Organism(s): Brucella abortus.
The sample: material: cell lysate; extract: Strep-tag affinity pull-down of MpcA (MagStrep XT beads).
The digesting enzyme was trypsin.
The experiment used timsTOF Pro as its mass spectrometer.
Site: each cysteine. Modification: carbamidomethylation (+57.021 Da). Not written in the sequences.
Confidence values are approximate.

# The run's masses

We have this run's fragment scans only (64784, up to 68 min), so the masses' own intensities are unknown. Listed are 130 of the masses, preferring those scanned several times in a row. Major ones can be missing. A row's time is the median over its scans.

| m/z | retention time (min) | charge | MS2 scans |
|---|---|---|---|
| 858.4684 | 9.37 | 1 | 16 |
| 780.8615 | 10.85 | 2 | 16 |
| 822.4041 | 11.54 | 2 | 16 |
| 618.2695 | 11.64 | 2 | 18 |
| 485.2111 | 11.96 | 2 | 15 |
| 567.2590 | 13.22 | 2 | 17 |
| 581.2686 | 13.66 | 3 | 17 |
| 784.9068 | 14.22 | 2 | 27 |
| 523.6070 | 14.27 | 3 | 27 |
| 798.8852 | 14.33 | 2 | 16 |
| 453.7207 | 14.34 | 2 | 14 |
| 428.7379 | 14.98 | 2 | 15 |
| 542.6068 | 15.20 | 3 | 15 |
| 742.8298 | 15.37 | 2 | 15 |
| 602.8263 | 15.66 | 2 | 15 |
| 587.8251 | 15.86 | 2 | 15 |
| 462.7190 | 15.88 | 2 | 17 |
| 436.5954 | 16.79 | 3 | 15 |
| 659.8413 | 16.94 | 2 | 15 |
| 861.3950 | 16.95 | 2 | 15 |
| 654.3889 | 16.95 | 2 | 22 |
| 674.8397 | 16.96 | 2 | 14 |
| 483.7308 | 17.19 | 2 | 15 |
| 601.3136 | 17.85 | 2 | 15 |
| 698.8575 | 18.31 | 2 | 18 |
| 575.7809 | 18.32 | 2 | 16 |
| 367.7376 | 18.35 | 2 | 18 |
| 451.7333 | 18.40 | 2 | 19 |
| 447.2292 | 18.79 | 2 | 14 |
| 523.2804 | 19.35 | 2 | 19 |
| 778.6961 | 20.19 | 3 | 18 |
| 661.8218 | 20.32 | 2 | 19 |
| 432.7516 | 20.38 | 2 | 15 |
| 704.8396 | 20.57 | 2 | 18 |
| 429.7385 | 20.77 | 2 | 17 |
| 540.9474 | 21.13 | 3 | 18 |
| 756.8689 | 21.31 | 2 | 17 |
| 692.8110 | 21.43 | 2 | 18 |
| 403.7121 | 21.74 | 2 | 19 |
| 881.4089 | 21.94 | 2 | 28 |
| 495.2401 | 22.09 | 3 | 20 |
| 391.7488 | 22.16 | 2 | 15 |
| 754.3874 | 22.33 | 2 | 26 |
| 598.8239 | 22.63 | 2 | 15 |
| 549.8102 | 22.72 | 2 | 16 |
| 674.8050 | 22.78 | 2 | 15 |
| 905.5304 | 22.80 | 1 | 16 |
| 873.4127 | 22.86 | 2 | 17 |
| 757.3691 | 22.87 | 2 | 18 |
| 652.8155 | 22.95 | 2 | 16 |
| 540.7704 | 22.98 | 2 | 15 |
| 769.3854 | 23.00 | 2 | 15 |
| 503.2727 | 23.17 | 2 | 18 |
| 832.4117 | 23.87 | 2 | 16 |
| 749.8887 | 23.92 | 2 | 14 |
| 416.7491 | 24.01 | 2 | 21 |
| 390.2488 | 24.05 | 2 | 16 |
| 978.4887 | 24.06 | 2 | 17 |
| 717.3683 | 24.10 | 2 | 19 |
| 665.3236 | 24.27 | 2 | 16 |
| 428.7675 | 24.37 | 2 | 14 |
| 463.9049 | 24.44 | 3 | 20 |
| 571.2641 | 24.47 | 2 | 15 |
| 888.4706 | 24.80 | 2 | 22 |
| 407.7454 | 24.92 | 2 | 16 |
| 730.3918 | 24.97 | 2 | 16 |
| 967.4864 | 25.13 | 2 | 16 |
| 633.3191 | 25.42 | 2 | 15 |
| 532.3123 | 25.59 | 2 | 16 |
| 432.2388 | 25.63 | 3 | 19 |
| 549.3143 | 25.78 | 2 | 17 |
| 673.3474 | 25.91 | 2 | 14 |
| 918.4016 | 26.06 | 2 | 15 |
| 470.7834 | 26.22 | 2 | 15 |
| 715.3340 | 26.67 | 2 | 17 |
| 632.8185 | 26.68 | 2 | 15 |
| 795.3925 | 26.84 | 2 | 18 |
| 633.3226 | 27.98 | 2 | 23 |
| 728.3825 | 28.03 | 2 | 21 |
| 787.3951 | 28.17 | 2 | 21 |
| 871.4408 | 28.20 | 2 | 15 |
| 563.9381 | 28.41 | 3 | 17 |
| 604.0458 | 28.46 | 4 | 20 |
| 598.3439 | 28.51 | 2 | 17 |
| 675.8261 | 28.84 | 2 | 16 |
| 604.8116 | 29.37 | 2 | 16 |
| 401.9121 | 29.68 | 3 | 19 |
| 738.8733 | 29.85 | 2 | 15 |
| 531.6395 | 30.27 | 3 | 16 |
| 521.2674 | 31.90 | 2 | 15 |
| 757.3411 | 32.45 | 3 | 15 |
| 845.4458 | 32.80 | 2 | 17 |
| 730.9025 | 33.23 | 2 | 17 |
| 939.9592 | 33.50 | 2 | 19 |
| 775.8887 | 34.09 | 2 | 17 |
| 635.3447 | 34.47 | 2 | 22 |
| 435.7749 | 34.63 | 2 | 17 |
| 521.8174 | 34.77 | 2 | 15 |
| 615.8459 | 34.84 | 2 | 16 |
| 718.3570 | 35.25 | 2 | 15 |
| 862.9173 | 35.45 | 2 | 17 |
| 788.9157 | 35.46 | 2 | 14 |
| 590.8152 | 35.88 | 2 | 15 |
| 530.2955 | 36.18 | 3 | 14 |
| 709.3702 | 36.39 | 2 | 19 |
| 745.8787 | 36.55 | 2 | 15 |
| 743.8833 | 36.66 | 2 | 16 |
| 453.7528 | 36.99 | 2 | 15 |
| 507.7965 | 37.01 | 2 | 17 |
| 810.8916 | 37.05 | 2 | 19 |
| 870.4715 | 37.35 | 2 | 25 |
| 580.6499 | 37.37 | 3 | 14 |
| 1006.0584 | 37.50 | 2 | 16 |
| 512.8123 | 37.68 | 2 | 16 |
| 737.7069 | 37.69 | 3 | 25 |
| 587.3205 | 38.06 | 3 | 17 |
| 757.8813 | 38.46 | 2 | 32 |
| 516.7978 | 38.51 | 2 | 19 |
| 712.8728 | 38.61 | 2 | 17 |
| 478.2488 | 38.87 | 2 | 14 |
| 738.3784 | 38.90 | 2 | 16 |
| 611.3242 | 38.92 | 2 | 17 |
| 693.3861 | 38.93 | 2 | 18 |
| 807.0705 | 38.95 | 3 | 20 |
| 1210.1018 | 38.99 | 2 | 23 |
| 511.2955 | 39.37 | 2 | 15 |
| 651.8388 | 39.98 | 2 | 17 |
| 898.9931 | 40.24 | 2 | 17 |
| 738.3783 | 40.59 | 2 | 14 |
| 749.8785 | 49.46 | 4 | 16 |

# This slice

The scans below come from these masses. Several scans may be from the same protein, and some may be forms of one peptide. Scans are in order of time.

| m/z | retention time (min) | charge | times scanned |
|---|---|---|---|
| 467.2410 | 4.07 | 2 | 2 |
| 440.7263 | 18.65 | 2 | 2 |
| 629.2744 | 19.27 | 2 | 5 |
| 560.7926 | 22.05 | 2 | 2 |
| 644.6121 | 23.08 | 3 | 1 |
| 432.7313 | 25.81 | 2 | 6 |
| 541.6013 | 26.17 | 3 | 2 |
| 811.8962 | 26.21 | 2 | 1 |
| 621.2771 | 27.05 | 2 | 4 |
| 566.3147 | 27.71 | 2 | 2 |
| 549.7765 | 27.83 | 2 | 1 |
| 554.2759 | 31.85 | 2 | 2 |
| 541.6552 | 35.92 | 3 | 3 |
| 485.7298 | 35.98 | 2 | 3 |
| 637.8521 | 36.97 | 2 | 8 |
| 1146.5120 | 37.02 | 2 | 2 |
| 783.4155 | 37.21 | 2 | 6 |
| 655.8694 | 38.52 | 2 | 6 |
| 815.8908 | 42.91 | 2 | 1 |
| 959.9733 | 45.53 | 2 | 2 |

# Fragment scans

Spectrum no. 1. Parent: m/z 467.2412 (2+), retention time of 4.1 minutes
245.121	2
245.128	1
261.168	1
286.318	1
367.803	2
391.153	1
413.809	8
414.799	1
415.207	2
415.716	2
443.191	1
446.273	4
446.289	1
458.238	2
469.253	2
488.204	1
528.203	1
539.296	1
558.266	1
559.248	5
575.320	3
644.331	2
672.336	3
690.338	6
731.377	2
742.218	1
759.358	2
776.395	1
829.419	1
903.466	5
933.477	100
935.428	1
Peaks accounted for: [(446.273, "y4"), (575.320, "y5"), (690.338, "y6"), (488.204, "b4"), (559.248, "b5"), (672.336, "b6"), (759.358, "b7"), (245.128, "y2-NH3"), (829.419, "y7-NH3"), (415.207, "y7-NH3^2+"), (458.238, "precursor-H2O^2+"), (933.477, "precursor")]
Interpretation: SRDEALSR [very strong, 99%]
Source protein: Cell division protein ZapA (BruAb1_1709, Q57BF6)

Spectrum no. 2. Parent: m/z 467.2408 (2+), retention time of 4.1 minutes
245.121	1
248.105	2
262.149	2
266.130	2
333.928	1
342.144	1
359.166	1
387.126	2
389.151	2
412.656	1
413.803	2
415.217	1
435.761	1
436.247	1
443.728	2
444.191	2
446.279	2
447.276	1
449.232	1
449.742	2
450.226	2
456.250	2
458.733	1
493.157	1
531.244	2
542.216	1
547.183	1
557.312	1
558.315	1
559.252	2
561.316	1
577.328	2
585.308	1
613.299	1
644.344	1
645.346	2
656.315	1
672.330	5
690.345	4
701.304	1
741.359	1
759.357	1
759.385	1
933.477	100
Same precursor as scan 1 and at about the same time. The peaks in common include that scan's b5, b6, b7, y4 and y6.
Peaks accounted for: [(262.149, "y2"), (446.279, "y4"), (690.345, "y6"), (359.166, "b3"), (559.252, "b5"), (672.330, "b6"), (759.357, "b7"), (245.121, "y2-NH3"), (557.312, "y5-H2O"), (415.217, "y7-NH3^2+"), (342.144, "b3-NH3"), (542.216, "b5-NH3"), (741.359, "b7-H2O"), (458.733, "precursor-NH3^2+"), (933.477, "precursor")]
Interpretation: SRDEALSR [very strong, 99%]
Source protein: Cell division protein ZapA (BruAb1_1709, Q57BF6)

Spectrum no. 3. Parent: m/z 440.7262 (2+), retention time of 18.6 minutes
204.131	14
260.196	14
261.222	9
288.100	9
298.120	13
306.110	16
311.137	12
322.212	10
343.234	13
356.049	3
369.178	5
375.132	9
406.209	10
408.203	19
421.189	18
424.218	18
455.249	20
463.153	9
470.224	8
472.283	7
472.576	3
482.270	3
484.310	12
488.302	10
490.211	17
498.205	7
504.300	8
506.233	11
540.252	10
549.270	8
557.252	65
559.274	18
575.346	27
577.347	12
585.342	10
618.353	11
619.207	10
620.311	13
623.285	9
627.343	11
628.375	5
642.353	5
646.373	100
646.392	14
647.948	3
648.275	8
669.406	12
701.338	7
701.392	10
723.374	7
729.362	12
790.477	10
Peaks accounted for: [(260.196, "y2"), (488.302, "y4"), (575.346, "y5"), (646.373, "y6"), (306.110, "b3"), (506.233, "b5"), (628.375, "y6-H2O"), (288.100, "b3-H2O"), (375.132, "b4-H2O"), (557.252, "b6-CH4SO")]
Interpretation: SM[Oxidation]ASLDLK [very strong, 99%]
Source protein: Glutamyl-tRNA(Gln) amidotransferase subunit A (gatA, Q577Z3)

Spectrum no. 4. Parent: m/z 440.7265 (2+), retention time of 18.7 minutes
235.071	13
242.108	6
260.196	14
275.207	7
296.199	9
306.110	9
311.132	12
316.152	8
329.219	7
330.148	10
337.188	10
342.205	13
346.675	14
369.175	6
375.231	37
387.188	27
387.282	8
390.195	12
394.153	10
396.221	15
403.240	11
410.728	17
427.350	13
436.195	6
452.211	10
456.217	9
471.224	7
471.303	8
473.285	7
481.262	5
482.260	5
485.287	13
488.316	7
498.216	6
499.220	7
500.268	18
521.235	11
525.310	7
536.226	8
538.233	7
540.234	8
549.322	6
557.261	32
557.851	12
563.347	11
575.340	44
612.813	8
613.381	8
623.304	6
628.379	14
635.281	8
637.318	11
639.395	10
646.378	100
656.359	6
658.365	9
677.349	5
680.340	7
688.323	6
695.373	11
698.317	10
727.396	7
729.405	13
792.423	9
Same precursor as scan 3 and at about the same time. Shared peaks include that scan's b3, y2, y5 and y6.
Peaks accounted for: [(260.196, "y2"), (375.231, "y3"), (488.316, "y4"), (575.340, "y5"), (646.378, "y6"), (235.071, "b2"), (306.110, "b3"), (557.261, "b6-CH4SO"), (316.152, "internal SLD"), (342.205, "internal LDL"), (387.188, "internal ASLD")]
Interpretation: SM[Oxidation]ASLDLK [very strong, 99%]
Source protein: Glutamyl-tRNA(Gln) amidotransferase subunit A (gatA, Q577Z3)

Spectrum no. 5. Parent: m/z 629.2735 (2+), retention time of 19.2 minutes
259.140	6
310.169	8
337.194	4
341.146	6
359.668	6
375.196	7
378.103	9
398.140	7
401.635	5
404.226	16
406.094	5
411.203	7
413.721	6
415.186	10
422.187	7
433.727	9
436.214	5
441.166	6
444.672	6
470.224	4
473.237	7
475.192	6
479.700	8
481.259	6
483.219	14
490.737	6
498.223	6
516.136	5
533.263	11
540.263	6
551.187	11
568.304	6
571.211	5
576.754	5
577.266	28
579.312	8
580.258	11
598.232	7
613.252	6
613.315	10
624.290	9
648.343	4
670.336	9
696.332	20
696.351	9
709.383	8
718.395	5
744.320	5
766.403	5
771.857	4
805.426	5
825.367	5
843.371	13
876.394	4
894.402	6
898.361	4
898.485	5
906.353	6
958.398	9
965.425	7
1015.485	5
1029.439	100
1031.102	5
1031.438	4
Peaks accounted for: [(404.226, "y3"), (533.263, "y4"), (696.332, "y5"), (843.371, "y6"), (422.187, "y6^2+"), (958.398, "y7"), (479.700, "y7^2+"), (1029.439, "y8"), (415.186, "b4"), (259.140, "y2-NH3"), (825.367, "y6-H2O"), (894.402, "y7-CH4SO"), (498.223, "b5-CH4SO")]
Interpretation: DIADM[Oxidation]YEQTR [very strong, 99%]
Source protein: Glutamyl-tRNA(Gln) amidotransferase subunit A (gatA, Q577Z3)

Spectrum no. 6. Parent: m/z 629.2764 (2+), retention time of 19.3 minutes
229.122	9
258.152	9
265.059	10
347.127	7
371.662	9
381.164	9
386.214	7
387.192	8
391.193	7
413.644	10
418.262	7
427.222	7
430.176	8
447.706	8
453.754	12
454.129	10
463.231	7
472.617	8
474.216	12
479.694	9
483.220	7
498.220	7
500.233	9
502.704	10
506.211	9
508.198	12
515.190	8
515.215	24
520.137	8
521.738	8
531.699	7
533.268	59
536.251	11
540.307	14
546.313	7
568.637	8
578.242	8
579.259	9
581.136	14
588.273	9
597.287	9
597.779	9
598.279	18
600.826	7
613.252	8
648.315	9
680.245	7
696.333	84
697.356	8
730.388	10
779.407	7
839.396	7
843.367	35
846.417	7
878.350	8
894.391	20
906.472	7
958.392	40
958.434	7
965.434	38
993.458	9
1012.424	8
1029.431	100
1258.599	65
Same precursor as scan 5 and at about the same time. The peaks in common include that scan's y4, y5, y6, y7 and y8.
Peaks accounted for: [(533.268, "y4"), (696.333, "y5"), (843.367, "y6"), (958.392, "y7"), (1029.431, "y8"), (515.215, "y8^2+"), (229.122, "b2"), (386.214, "y3-H2O"), (894.391, "y7-CH4SO"), (965.434, "y8-CH4SO"), (483.220, "y8-CH4SO^2+"), (506.211, "y8-H2O^2+"), (498.220, "b5-CH4SO")]
Interpretation: DIADM[Oxidation]YEQTR [very strong, 99%]
Source protein: Glutamyl-tRNA(Gln) amidotransferase subunit A (gatA, Q577Z3)

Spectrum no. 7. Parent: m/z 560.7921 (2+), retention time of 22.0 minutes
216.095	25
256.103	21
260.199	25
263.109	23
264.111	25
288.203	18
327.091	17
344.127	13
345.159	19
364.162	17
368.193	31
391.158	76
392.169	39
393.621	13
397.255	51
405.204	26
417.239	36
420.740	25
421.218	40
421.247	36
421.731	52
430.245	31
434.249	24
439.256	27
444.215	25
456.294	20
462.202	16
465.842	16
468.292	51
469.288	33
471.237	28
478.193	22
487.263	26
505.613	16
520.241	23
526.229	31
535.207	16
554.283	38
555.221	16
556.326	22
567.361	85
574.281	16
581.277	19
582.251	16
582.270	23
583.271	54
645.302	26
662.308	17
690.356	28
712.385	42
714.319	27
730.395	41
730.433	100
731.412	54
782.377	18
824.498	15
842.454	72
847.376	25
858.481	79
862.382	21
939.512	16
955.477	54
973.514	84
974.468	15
Peaks accounted for: [(260.199, "y2"), (397.255, "y3"), (468.292, "y4"), (567.361, "y5"), (730.433, "y6"), (858.481, "y7"), (973.514, "y8"), (487.263, "y8^2+"), (391.158, "b3"), (974.468, "b8"), (471.237, "internal YVAH")]
Interpretation: FDQYVAHLK [very strong, 99%]
Source protein: Cell division protein ZapA (BruAb1_1709, Q57BF6)

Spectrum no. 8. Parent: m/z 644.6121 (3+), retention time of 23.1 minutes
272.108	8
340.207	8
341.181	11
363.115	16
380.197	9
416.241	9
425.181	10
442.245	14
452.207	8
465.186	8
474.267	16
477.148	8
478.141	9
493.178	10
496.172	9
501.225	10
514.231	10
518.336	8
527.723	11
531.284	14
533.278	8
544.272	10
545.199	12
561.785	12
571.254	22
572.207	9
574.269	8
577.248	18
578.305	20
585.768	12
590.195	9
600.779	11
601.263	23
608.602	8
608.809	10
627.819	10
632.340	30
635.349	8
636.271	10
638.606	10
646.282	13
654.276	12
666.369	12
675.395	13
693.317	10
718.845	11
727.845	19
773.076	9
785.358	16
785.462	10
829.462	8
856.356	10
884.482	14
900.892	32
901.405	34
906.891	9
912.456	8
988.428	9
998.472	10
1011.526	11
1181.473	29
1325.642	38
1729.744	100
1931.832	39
Peaks accounted for: [(474.267, "y4"), (531.284, "y5"), (632.340, "y6"), (1011.526, "y9"), (1325.642, "y12"), (727.845, "y13^2+"), (785.358, "y14^2+"), (1729.744, "y15"), (577.248, "y15^3+"), (900.892, "y16^2+"), (363.115, "b3"), (478.141, "b4"), (561.785, "y10-H2O^2+"), (718.845, "y13-H2O^2+"), (638.606, "precursor-H2O^3+")]
Interpretation: MACDEGQEEHLTGLADR [very strong, 99%]
Source protein: Cell division protein ZapA (BruAb1_1709, Q57BF6)

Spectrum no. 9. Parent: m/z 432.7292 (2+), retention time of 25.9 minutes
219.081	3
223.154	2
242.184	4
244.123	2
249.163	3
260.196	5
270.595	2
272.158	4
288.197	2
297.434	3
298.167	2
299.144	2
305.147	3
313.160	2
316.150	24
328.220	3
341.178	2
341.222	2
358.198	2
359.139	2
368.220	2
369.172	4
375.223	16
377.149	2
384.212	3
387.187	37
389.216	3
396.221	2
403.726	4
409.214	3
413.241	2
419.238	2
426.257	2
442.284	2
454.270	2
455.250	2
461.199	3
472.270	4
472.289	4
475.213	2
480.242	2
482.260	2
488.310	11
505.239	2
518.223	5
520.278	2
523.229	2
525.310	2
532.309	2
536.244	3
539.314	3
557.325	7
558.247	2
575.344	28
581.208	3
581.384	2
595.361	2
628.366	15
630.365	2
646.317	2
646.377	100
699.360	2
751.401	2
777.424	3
Against scan 3, the neutral mass is about 15.99 Da lighter. The peaks in common include scan 3's y2, y4, y5 and y6.
Peaks accounted for: [(260.196, "y2"), (375.223, "y3"), (488.310, "y4"), (575.344, "y5"), (646.377, "y6"), (777.424, "y7"), (389.216, "y7^2+"), (219.081, "b2"), (377.149, "b4"), (358.198, "y3-NH3"), (557.325, "y5-H2O"), (628.366, "y6-H2O"), (359.139, "b4-H2O"), (316.150, "internal SLD"), (387.187, "internal ASLD")]
Interpretation: SMASLDLK [very strong, 99%]
Source protein: Glutamyl-tRNA(Gln) amidotransferase subunit A (gatA, Q577Z3)

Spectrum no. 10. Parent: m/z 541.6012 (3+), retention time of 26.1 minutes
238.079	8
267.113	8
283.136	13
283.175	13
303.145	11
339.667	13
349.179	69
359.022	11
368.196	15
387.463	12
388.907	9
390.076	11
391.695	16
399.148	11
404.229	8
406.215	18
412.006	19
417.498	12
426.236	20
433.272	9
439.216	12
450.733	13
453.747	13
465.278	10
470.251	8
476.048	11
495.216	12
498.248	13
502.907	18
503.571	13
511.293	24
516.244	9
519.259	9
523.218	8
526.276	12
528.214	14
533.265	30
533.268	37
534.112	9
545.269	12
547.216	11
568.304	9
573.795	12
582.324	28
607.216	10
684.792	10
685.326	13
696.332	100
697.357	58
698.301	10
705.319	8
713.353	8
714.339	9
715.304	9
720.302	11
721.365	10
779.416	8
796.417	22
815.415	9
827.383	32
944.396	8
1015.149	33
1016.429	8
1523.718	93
Compared with scan 5, the neutral mass is about 365.25 Da heavier. Shared peaks include that scan's y3, y4 and y5.
Peaks accounted for: [(404.229, "y3"), (533.268, "y4"), (696.332, "y5"), (685.326, "y11^2+"), (1523.718, "y13"), (796.417, "b8"), (516.244, "y4-NH3"), (339.667, "y5-H2O^2+"), (705.319, "y12-NH3^2+"), (283.175, "internal PGK"), (582.324, "internal PGKDIA")]
Interpretation: VPGKDIADMYEQTR [strong, 90%]
Source protein: Glutamyl-tRNA(Gln) amidotransferase subunit A (gatA, Q577Z3)

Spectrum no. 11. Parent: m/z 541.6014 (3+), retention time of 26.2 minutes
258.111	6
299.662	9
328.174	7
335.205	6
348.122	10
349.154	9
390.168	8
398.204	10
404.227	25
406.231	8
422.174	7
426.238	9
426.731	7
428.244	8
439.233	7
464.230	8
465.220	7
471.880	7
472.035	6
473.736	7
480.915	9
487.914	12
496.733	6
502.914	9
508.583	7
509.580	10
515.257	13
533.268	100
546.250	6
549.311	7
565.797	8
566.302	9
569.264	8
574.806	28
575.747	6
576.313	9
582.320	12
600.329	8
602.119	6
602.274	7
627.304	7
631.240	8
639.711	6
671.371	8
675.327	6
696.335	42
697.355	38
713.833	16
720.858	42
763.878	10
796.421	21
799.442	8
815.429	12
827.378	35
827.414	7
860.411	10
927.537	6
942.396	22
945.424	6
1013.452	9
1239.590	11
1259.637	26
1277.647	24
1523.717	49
Same precursor as scan 10 and at about the same time. Shared peaks include scan 10's b8, y3, y4, y5 and y13.
Peaks accounted for: [(404.227, "y3"), (533.268, "y4"), (696.335, "y5"), (827.378, "y6"), (942.396, "y7"), (1013.452, "y8"), (713.833, "y12^2+"), (1523.717, "y13"), (796.421, "b8"), (464.230, "b9^2+"), (515.257, "y4-H2O"), (398.204, "internal PGKD")]
Interpretation: VPGKDIADMYEQTR [very strong, 99%]
Source protein: Glutamyl-tRNA(Gln) amidotransferase subunit A (gatA, Q577Z3)

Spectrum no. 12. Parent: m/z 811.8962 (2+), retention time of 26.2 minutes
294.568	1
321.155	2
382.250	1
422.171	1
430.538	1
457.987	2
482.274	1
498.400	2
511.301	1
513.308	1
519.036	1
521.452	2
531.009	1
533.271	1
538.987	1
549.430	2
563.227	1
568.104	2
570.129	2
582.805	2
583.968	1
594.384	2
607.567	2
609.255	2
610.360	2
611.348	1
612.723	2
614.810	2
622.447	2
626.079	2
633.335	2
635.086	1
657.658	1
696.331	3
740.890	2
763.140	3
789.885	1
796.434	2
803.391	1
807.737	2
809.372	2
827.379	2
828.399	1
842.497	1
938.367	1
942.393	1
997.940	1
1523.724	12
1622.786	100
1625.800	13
Same neutral mass as scan 10, in a different charge state and at about the same time. Recurring here: that scan's b8, y4, y5 and y13.
Peaks accounted for: [(533.271, "y4"), (696.331, "y5"), (827.379, "y6"), (942.393, "y7"), (1523.724, "y13"), (382.250, "b4"), (610.360, "b6"), (796.434, "b8"), (809.372, "y6-H2O"), (803.391, "precursor-NH3^2+"), (1622.786, "precursor")]
Interpretation: VPGKDIADMYEQTR [strong, 90%]
Source protein: Glutamyl-tRNA(Gln) amidotransferase subunit A (gatA, Q577Z3)

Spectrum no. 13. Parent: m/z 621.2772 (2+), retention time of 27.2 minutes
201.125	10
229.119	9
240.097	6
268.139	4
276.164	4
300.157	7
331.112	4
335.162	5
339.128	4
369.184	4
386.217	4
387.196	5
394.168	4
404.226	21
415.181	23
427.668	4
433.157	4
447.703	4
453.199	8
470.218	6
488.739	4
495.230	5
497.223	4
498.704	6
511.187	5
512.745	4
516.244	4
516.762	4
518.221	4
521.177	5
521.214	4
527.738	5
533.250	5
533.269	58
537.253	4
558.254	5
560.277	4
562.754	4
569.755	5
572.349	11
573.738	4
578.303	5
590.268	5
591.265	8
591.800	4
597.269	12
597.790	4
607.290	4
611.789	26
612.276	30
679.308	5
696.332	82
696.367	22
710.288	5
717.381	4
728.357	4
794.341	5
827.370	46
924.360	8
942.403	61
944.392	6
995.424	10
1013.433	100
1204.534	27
Against scan 5, this peptide measures about 15.99 Da lighter. Recurring here: scan 5's b4, y3, y4 and y5. Moved by the same mass: scan 5's y6 to 827.370, y7 to 942.403, y8 to 1013.433.
Peaks accounted for: [(276.164, "y2"), (404.226, "y3"), (533.269, "y4"), (696.332, "y5"), (827.370, "y6"), (942.403, "y7"), (1013.433, "y8"), (229.119, "b2"), (300.157, "b3"), (415.181, "b4"), (386.217, "y3-H2O"), (387.196, "y3-NH3"), (516.244, "y4-NH3"), (679.308, "y5-NH3"), (995.424, "y8-H2O"), (498.704, "y8-NH3^2+"), (201.125, "a2"), (612.276, "precursor-H2O^2+")]
Interpretation: DIADMYEQTR [very strong, 99%]
Source protein: Glutamyl-tRNA(Gln) amidotransferase subunit A (gatA, Q577Z3)

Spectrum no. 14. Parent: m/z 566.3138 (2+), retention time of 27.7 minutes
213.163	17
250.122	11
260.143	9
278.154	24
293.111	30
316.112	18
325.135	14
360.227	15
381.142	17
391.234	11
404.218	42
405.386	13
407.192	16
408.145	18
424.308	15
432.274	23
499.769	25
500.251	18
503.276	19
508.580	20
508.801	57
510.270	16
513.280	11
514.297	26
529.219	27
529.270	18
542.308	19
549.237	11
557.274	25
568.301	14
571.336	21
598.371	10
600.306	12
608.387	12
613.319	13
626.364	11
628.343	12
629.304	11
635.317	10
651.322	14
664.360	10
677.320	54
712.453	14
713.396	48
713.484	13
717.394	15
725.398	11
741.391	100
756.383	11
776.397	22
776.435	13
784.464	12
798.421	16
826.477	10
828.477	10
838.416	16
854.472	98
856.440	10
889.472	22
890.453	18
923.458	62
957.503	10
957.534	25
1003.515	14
Peaks accounted for: [(278.154, "y2"), (391.234, "y3"), (508.801, "y9^2+"), (557.274, "b5"), (741.391, "b7"), (854.472, "b8"), (260.143, "y2-H2O"), (529.270, "a5"), (713.396, "a7"), (826.477, "a8")]
Interpretation: DVRDAAILMK [strong, 90%]
Source protein: Glutamyl-tRNA(Gln) amidotransferase subunit A (gatA, Q577Z3)

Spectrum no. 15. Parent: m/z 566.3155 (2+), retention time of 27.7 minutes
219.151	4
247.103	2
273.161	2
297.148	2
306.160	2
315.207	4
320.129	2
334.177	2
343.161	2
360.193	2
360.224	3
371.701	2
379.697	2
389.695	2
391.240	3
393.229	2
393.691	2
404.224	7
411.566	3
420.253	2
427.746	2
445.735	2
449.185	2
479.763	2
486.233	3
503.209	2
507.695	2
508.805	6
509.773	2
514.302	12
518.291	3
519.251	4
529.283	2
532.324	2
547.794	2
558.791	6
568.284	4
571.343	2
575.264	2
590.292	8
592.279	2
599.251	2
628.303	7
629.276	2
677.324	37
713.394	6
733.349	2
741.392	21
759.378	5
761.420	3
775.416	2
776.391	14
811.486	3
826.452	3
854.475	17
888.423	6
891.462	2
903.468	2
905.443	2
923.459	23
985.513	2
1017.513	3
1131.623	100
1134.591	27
Same precursor as scan 14 and at about the same time. Recurring here: that scan's b7, b8, y3 and y9^2+.
Peaks accounted for: [(391.240, "y3"), (761.420, "y7"), (508.805, "y9^2+"), (486.233, "b4"), (628.303, "b6"), (741.392, "b7"), (854.475, "b8"), (427.746, "b8^2+"), (985.513, "b9"), (713.394, "a7"), (1131.623, "precursor")]
Interpretation: DVRDAAILMK [strong, 90%]
Source protein: Glutamyl-tRNA(Gln) amidotransferase subunit A (gatA, Q577Z3)

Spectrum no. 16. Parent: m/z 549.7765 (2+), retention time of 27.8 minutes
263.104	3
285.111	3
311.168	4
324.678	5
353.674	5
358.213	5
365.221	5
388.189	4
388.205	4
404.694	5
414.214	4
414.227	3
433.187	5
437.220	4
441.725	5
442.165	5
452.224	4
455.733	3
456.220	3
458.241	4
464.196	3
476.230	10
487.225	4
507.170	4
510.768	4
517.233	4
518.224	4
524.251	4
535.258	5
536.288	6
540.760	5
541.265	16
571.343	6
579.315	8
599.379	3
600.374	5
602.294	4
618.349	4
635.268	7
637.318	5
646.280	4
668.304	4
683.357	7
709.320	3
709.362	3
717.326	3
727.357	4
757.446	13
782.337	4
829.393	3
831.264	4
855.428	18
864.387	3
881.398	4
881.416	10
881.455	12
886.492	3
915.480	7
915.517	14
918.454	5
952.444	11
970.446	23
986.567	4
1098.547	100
Peaks accounted for: [(365.221, "y3"), (579.315, "y5"), (855.428, "y7"), (970.446, "y8"), (635.268, "b5"), (881.398, "b7"), (952.444, "b8"), (864.387, "b7-NH3"), (541.265, "precursor-NH3^2+"), (1098.547, "precursor"), (507.170, "internal DFED")]
Interpretation: KDFEDVFAK [very strong, 99%]
Source protein: Glutamyl-tRNA(Gln) amidotransferase subunit A (gatA, Q577Z3)

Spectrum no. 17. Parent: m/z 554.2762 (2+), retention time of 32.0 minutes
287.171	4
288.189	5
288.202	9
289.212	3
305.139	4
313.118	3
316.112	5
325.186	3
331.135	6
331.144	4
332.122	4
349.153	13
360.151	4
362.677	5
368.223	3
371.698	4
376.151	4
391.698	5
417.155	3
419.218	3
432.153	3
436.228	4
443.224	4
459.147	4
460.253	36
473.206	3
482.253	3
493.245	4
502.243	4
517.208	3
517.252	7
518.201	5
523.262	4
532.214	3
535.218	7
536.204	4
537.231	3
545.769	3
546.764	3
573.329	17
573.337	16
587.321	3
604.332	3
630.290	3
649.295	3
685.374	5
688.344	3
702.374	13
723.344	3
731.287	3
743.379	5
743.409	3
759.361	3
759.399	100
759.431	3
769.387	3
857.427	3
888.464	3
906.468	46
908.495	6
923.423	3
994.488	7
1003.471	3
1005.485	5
Peaks accounted for: [(288.202, "y2"), (460.253, "y4"), (573.337, "y5"), (287.171, "y5^2+"), (702.374, "y6"), (759.399, "y7"), (906.468, "y8"), (349.153, "b3"), (535.218, "b5"), (443.224, "y4-NH3"), (888.464, "y8-H2O"), (331.144, "b3-H2O"), (332.122, "b3-NH3"), (517.208, "b5-H2O"), (630.290, "b6-H2O"), (545.769, "precursor-NH3^2+")]
Interpretation: NSFGEIGDLR [very strong, 99%]
Source protein: Cell division protein ZapA (BruAb1_1709, Q57BF6)

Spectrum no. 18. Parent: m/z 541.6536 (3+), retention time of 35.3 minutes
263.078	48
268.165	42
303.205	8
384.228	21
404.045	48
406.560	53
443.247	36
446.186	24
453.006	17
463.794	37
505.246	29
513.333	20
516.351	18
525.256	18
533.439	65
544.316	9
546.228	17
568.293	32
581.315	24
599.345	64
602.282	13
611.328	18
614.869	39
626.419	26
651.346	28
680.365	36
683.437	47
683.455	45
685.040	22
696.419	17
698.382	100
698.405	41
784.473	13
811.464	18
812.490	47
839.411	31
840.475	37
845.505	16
Peaks accounted for: [(303.205, "y3"), (513.333, "y5"), (626.419, "y6"), (683.437, "y7"), (812.490, "y8"), (698.382, "b8"), (811.464, "b9"), (680.365, "b8-H2O"), (268.165, "internal GIP")]
Interpretation: IAKGEAGALEGIPLGVK [strong, 90%]
Source protein: Glutamyl-tRNA(Gln) amidotransferase subunit A (gatA, Q577Z3)

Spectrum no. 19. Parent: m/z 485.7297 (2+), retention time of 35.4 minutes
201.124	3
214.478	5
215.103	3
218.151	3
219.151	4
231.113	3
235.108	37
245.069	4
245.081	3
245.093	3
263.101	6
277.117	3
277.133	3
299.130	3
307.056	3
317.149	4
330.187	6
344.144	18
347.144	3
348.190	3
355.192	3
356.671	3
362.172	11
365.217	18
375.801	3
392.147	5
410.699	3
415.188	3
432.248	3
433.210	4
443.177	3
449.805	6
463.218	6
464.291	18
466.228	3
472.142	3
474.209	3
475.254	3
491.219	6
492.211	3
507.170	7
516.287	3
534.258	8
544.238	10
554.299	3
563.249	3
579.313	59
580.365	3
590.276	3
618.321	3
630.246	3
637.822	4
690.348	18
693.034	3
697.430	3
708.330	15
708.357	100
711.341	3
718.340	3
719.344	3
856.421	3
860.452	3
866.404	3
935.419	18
Against scan 16, this peptide measures about 128.09 Da lighter. Recurring here: scan 16's y3 and y5. Moved by the same mass: that scan's b5 to 507.170 (b4 here).
Peaks accounted for: [(218.151, "y2"), (365.217, "y3"), (464.291, "y4"), (579.313, "y5"), (708.357, "y6"), (263.101, "b2"), (392.147, "b3"), (507.170, "b4"), (201.124, "y2-NH3"), (348.190, "y3-NH3"), (690.348, "y6-H2O"), (245.093, "b2-H2O"), (235.108, "a2"), (215.103, "internal DV"), (277.117, "internal FE"), (344.144, "internal EDV"), (362.172, "internal DVF"), (433.210, "internal DVFA")]
Interpretation: DFEDVFAK [very strong, 99%]
Source protein: Glutamyl-tRNA(Gln) amidotransferase subunit A (gatA, Q577Z3)

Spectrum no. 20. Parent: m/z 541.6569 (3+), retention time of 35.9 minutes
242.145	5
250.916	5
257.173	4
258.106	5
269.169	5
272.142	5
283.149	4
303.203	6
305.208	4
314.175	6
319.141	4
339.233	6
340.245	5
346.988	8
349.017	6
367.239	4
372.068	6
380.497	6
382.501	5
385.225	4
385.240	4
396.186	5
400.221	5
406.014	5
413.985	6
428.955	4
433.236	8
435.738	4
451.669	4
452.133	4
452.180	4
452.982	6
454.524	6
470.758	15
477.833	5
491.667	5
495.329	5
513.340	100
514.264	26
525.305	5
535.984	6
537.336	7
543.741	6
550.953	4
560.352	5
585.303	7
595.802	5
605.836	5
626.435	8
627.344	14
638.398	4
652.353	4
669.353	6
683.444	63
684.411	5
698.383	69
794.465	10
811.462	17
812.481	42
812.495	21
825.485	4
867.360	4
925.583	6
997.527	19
Same precursor as scan 18. Shared peaks include scan 18's b8, b9, y3, y5, y7 and y8.
Peaks accounted for: [(303.203, "y3"), (513.340, "y5"), (257.173, "y5^2+"), (683.444, "y7"), (812.481, "y8"), (925.583, "y9"), (627.344, "b7"), (314.175, "b7^2+"), (698.383, "b8"), (811.462, "b9"), (470.758, "b10^2+"), (997.527, "b11"), (794.465, "y8-H2O"), (535.984, "precursor-NH3^3+"), (258.106, "internal GEA")]
Interpretation: IAKGEAGALEGIPLGVK [strong, 90%]
Source protein: Glutamyl-tRNA(Gln) amidotransferase subunit A (gatA, Q577Z3)

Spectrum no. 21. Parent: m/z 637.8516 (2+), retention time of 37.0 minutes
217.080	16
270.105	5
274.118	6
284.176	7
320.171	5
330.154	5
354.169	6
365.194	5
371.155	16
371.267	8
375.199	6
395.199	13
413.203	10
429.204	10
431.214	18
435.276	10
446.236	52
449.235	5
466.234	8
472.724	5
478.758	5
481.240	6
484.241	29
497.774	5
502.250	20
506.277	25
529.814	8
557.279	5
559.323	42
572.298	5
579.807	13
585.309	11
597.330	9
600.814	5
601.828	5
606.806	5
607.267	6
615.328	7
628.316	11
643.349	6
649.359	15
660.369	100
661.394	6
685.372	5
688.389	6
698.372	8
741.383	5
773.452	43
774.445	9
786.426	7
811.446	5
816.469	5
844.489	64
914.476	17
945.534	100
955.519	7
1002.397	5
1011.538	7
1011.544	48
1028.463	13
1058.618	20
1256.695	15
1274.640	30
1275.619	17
Peaks accounted for: [(375.199, "y3"), (446.236, "y4"), (559.323, "y5"), (660.369, "y6"), (773.452, "y7"), (844.489, "y8"), (945.534, "y9"), (1058.618, "y10"), (529.814, "y10^2+"), (217.080, "b2"), (431.214, "b4"), (502.250, "b5"), (413.203, "b4-H2O"), (484.241, "b5-H2O"), (597.330, "b6-H2O"), (698.372, "b7-H2O"), (1011.538, "b10-H2O")]
Interpretation: SELTALTIAEAR [very strong, 99%]
Source protein: Glutamyl-tRNA(Gln) amidotransferase subunit A (gatA, Q577Z3)

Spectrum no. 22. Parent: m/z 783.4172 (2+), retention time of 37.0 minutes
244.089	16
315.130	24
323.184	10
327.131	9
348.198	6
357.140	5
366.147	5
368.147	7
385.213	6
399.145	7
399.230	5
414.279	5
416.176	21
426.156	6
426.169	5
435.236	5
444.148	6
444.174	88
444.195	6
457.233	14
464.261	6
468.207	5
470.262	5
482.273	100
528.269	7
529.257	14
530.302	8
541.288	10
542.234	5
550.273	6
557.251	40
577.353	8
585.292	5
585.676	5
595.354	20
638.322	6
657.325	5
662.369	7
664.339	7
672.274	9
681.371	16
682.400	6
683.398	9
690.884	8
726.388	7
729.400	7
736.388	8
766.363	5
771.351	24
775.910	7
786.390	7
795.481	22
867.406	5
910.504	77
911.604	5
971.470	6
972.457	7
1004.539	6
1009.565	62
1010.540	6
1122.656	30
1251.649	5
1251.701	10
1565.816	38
Peaks accounted for: [(385.213, "y3"), (482.273, "y4"), (595.354, "y5"), (682.400, "y6"), (795.481, "y7"), (910.504, "y8"), (1009.565, "y9"), (1122.656, "y10"), (1251.701, "y11"), (244.089, "b3"), (315.130, "b4"), (444.174, "b5"), (557.251, "b6"), (771.351, "b8"), (971.470, "b10"), (464.261, "y4-H2O"), (577.353, "y5-H2O"), (681.371, "y13-H2O^2+"), (426.156, "b5-H2O"), (638.322, "b7-H2O"), (416.176, "a5"), (1565.816, "precursor"), (435.236, "internal SLPH"), (457.233, "internal EIVD")]
Interpretation: DAGAEIVDISLPHTK [very strong, 99%]
Source protein: Glutamyl-tRNA(Gln) amidotransferase subunit A (gatA, Q577Z3)

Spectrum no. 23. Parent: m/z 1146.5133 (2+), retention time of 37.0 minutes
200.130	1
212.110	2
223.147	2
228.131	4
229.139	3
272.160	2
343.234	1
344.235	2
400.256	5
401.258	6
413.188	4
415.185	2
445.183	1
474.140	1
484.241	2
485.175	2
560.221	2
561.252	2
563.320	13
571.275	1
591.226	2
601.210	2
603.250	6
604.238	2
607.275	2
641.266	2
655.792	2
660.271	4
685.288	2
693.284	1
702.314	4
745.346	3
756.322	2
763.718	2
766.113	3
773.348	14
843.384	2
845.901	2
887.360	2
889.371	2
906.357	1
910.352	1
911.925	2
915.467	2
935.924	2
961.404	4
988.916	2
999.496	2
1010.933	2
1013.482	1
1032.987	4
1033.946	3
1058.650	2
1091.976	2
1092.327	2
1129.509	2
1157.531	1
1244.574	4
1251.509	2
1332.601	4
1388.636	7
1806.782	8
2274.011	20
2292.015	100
Peaks accounted for: [(343.234, "y3"), (400.256, "y4"), (563.320, "y5"), (1157.531, "y10"), (1244.574, "y11"), (1388.636, "y13"), (228.131, "b2"), (603.250, "b5"), (702.314, "b6"), (773.348, "b7"), (961.404, "b9"), (685.288, "b6-NH3"), (756.322, "b7-NH3"), (887.360, "b8-NH3"), (2292.015, "precursor"), (415.185, "internal DEVA")]
Interpretation: LNMDEVAMGSSNETSYYGPVK [very strong, 99%]
Source protein: Glutamyl-tRNA(Gln) amidotransferase subunit A (gatA, Q577Z3)

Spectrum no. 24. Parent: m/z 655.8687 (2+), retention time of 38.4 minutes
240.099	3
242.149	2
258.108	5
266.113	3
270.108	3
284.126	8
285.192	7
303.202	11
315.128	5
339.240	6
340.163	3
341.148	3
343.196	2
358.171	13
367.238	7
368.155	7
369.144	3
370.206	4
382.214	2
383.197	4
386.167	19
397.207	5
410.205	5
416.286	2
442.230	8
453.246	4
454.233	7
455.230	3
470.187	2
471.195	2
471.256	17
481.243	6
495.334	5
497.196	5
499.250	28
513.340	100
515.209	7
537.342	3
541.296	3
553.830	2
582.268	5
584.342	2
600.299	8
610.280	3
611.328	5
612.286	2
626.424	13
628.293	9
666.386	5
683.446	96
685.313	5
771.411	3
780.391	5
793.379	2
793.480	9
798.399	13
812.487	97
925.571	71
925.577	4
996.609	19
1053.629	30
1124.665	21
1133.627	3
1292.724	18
Compared with scan 18, the neutral mass is about 312.22 Da lighter. The peaks in common include scan 18's y3, y5, y6, y7 and y8. Moved by the same mass: that scan's b8 to 386.167 (b5 here), b9 to 499.250 (b6 here).
Peaks accounted for: [(303.202, "y3"), (416.286, "y4"), (513.340, "y5"), (626.424, "y6"), (683.446, "y7"), (812.487, "y8"), (925.571, "y9"), (996.609, "y10"), (1053.629, "y11"), (1124.665, "y12"), (258.108, "b3"), (315.128, "b4"), (386.167, "b5"), (499.250, "b6"), (628.293, "b7"), (685.313, "b8"), (798.399, "b9"), (285.192, "y3-H2O"), (553.830, "y12-H2O^2+"), (240.099, "b3-H2O"), (368.155, "b5-H2O"), (481.243, "b6-H2O"), (610.280, "b7-H2O"), (780.391, "b9-H2O"), (358.171, "a5"), (471.256, "a6"), (600.299, "a7"), (242.149, "internal GAL"), (397.207, "internal EGIP")]
Interpretation: GEAGALEGIPLGVK [very strong, 99%]
Source protein: Glutamyl-tRNA(Gln) amidotransferase subunit A (gatA, Q577Z3)

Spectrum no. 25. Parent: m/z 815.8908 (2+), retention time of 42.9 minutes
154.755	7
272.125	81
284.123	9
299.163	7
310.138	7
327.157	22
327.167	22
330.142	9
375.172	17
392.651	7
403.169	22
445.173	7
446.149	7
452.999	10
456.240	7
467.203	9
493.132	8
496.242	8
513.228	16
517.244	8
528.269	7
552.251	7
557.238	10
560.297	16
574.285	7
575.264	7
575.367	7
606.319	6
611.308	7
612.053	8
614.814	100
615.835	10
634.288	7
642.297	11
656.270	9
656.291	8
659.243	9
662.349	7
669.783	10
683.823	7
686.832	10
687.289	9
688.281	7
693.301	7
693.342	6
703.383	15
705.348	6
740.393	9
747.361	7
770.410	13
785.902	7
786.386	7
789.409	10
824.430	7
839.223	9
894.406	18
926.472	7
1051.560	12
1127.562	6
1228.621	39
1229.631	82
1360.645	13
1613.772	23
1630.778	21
Peaks accounted for: [(703.383, "y5"), (1228.621, "y10"), (614.814, "y10^2+"), (272.125, "b3"), (403.169, "b4"), (557.238, "b6"), (375.172, "a4"), (1630.778, "precursor"), (284.123, "internal PGE")]
Interpretation: VDGMPGEIEELWQK [strong, 90%]
Source protein: Glutamyl-tRNA(Gln) amidotransferase subunit A (gatA, Q577Z3)

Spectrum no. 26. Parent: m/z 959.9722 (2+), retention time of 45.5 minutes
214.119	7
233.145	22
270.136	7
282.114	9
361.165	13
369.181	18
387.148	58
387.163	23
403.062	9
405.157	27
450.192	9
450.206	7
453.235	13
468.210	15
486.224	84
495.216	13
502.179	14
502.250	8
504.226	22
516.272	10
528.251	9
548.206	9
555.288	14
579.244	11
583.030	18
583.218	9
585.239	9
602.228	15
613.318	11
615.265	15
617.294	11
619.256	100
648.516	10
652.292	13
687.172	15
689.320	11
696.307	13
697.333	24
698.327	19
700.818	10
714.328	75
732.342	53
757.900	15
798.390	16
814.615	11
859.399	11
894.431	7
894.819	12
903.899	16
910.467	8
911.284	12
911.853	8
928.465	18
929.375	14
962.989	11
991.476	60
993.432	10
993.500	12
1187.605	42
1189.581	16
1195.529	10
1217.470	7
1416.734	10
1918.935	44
Peaks accounted for: [(894.431, "y8"), (991.476, "y9"), (1187.605, "y11"), (757.900, "y14^2+"), (405.157, "b4"), (504.226, "b5"), (619.256, "b6"), (732.342, "b7"), (928.465, "b9"), (387.148, "b4-H2O"), (486.224, "b5-H2O"), (714.328, "b7-H2O"), (910.467, "b9-H2O"), (1918.935, "precursor")]
Interpretation: DTTSVDLPVPDYEAALGR [strong, 90%]
Source protein: Glutamyl-tRNA(Gln) amidotransferase subunit A (gatA, Q577Z3)

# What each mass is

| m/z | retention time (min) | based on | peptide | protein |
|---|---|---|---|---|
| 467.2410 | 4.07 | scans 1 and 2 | SRDEALSR | Cell division protein ZapA (Q57BF6) |
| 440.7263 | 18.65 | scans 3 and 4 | SM[Oxidation]ASLDLK | gatA |
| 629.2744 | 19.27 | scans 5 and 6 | DIADM[Oxidation]YEQTR | gatA |
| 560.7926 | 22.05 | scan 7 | FDQYVAHLK | Cell division protein ZapA (Q57BF6) |
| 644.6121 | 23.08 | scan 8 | MACDEGQEEHLTGLADR | Cell division protein ZapA (Q57BF6) |
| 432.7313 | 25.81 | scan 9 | SMASLDLK | gatA |
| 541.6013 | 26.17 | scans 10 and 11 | VPGKDIADMYEQTR | gatA |
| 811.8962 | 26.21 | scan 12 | VPGKDIADMYEQTR | gatA |
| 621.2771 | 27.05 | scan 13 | DIADMYEQTR | gatA |
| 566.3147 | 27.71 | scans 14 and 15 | DVRDAAILMK | gatA |
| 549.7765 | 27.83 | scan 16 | KDFEDVFAK | gatA |
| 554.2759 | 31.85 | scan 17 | NSFGEIGDLR | Cell division protein ZapA (Q57BF6) |
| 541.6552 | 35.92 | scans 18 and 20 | IAKGEAGALEGIPLGVK | gatA |
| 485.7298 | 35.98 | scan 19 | DFEDVFAK | gatA |
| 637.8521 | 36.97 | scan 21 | SELTALTIAEAR | gatA |
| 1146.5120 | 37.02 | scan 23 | LNMDEVAMGSSNETSYYGPVK | gatA |
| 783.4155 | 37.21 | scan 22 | DAGAEIVDISLPHTK | gatA |
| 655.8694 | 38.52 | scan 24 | GEAGALEGIPLGVK | gatA |
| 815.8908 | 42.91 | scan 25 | VDGMPGEIEELWQK | gatA |
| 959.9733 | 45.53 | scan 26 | DTTSVDLPVPDYEAALGR | gatA |

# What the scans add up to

- Scans 1, 2, 7, 8 and 17: 4 peptides of Cell division protein ZapA (BruAb1_1709, Q57BF6). These scans cover residues 15-50 and 83-90 of its 121 residues.
- Scans 3, 4, 5, 6, 9, 10, 11, 12, 13, 14, 15, 16, 18, 19, 20, 21, 22, 23, 24, 25 and 26: 13 peptides of Glutamyl-tRNA(Gln) amidotransferase subunit A (gatA, Q577Z3). These scans cover residues 2-13, 63-79, 122-142, 224-259, 274-287, 294-308, 338-351 and 391-399 of its 493 residues.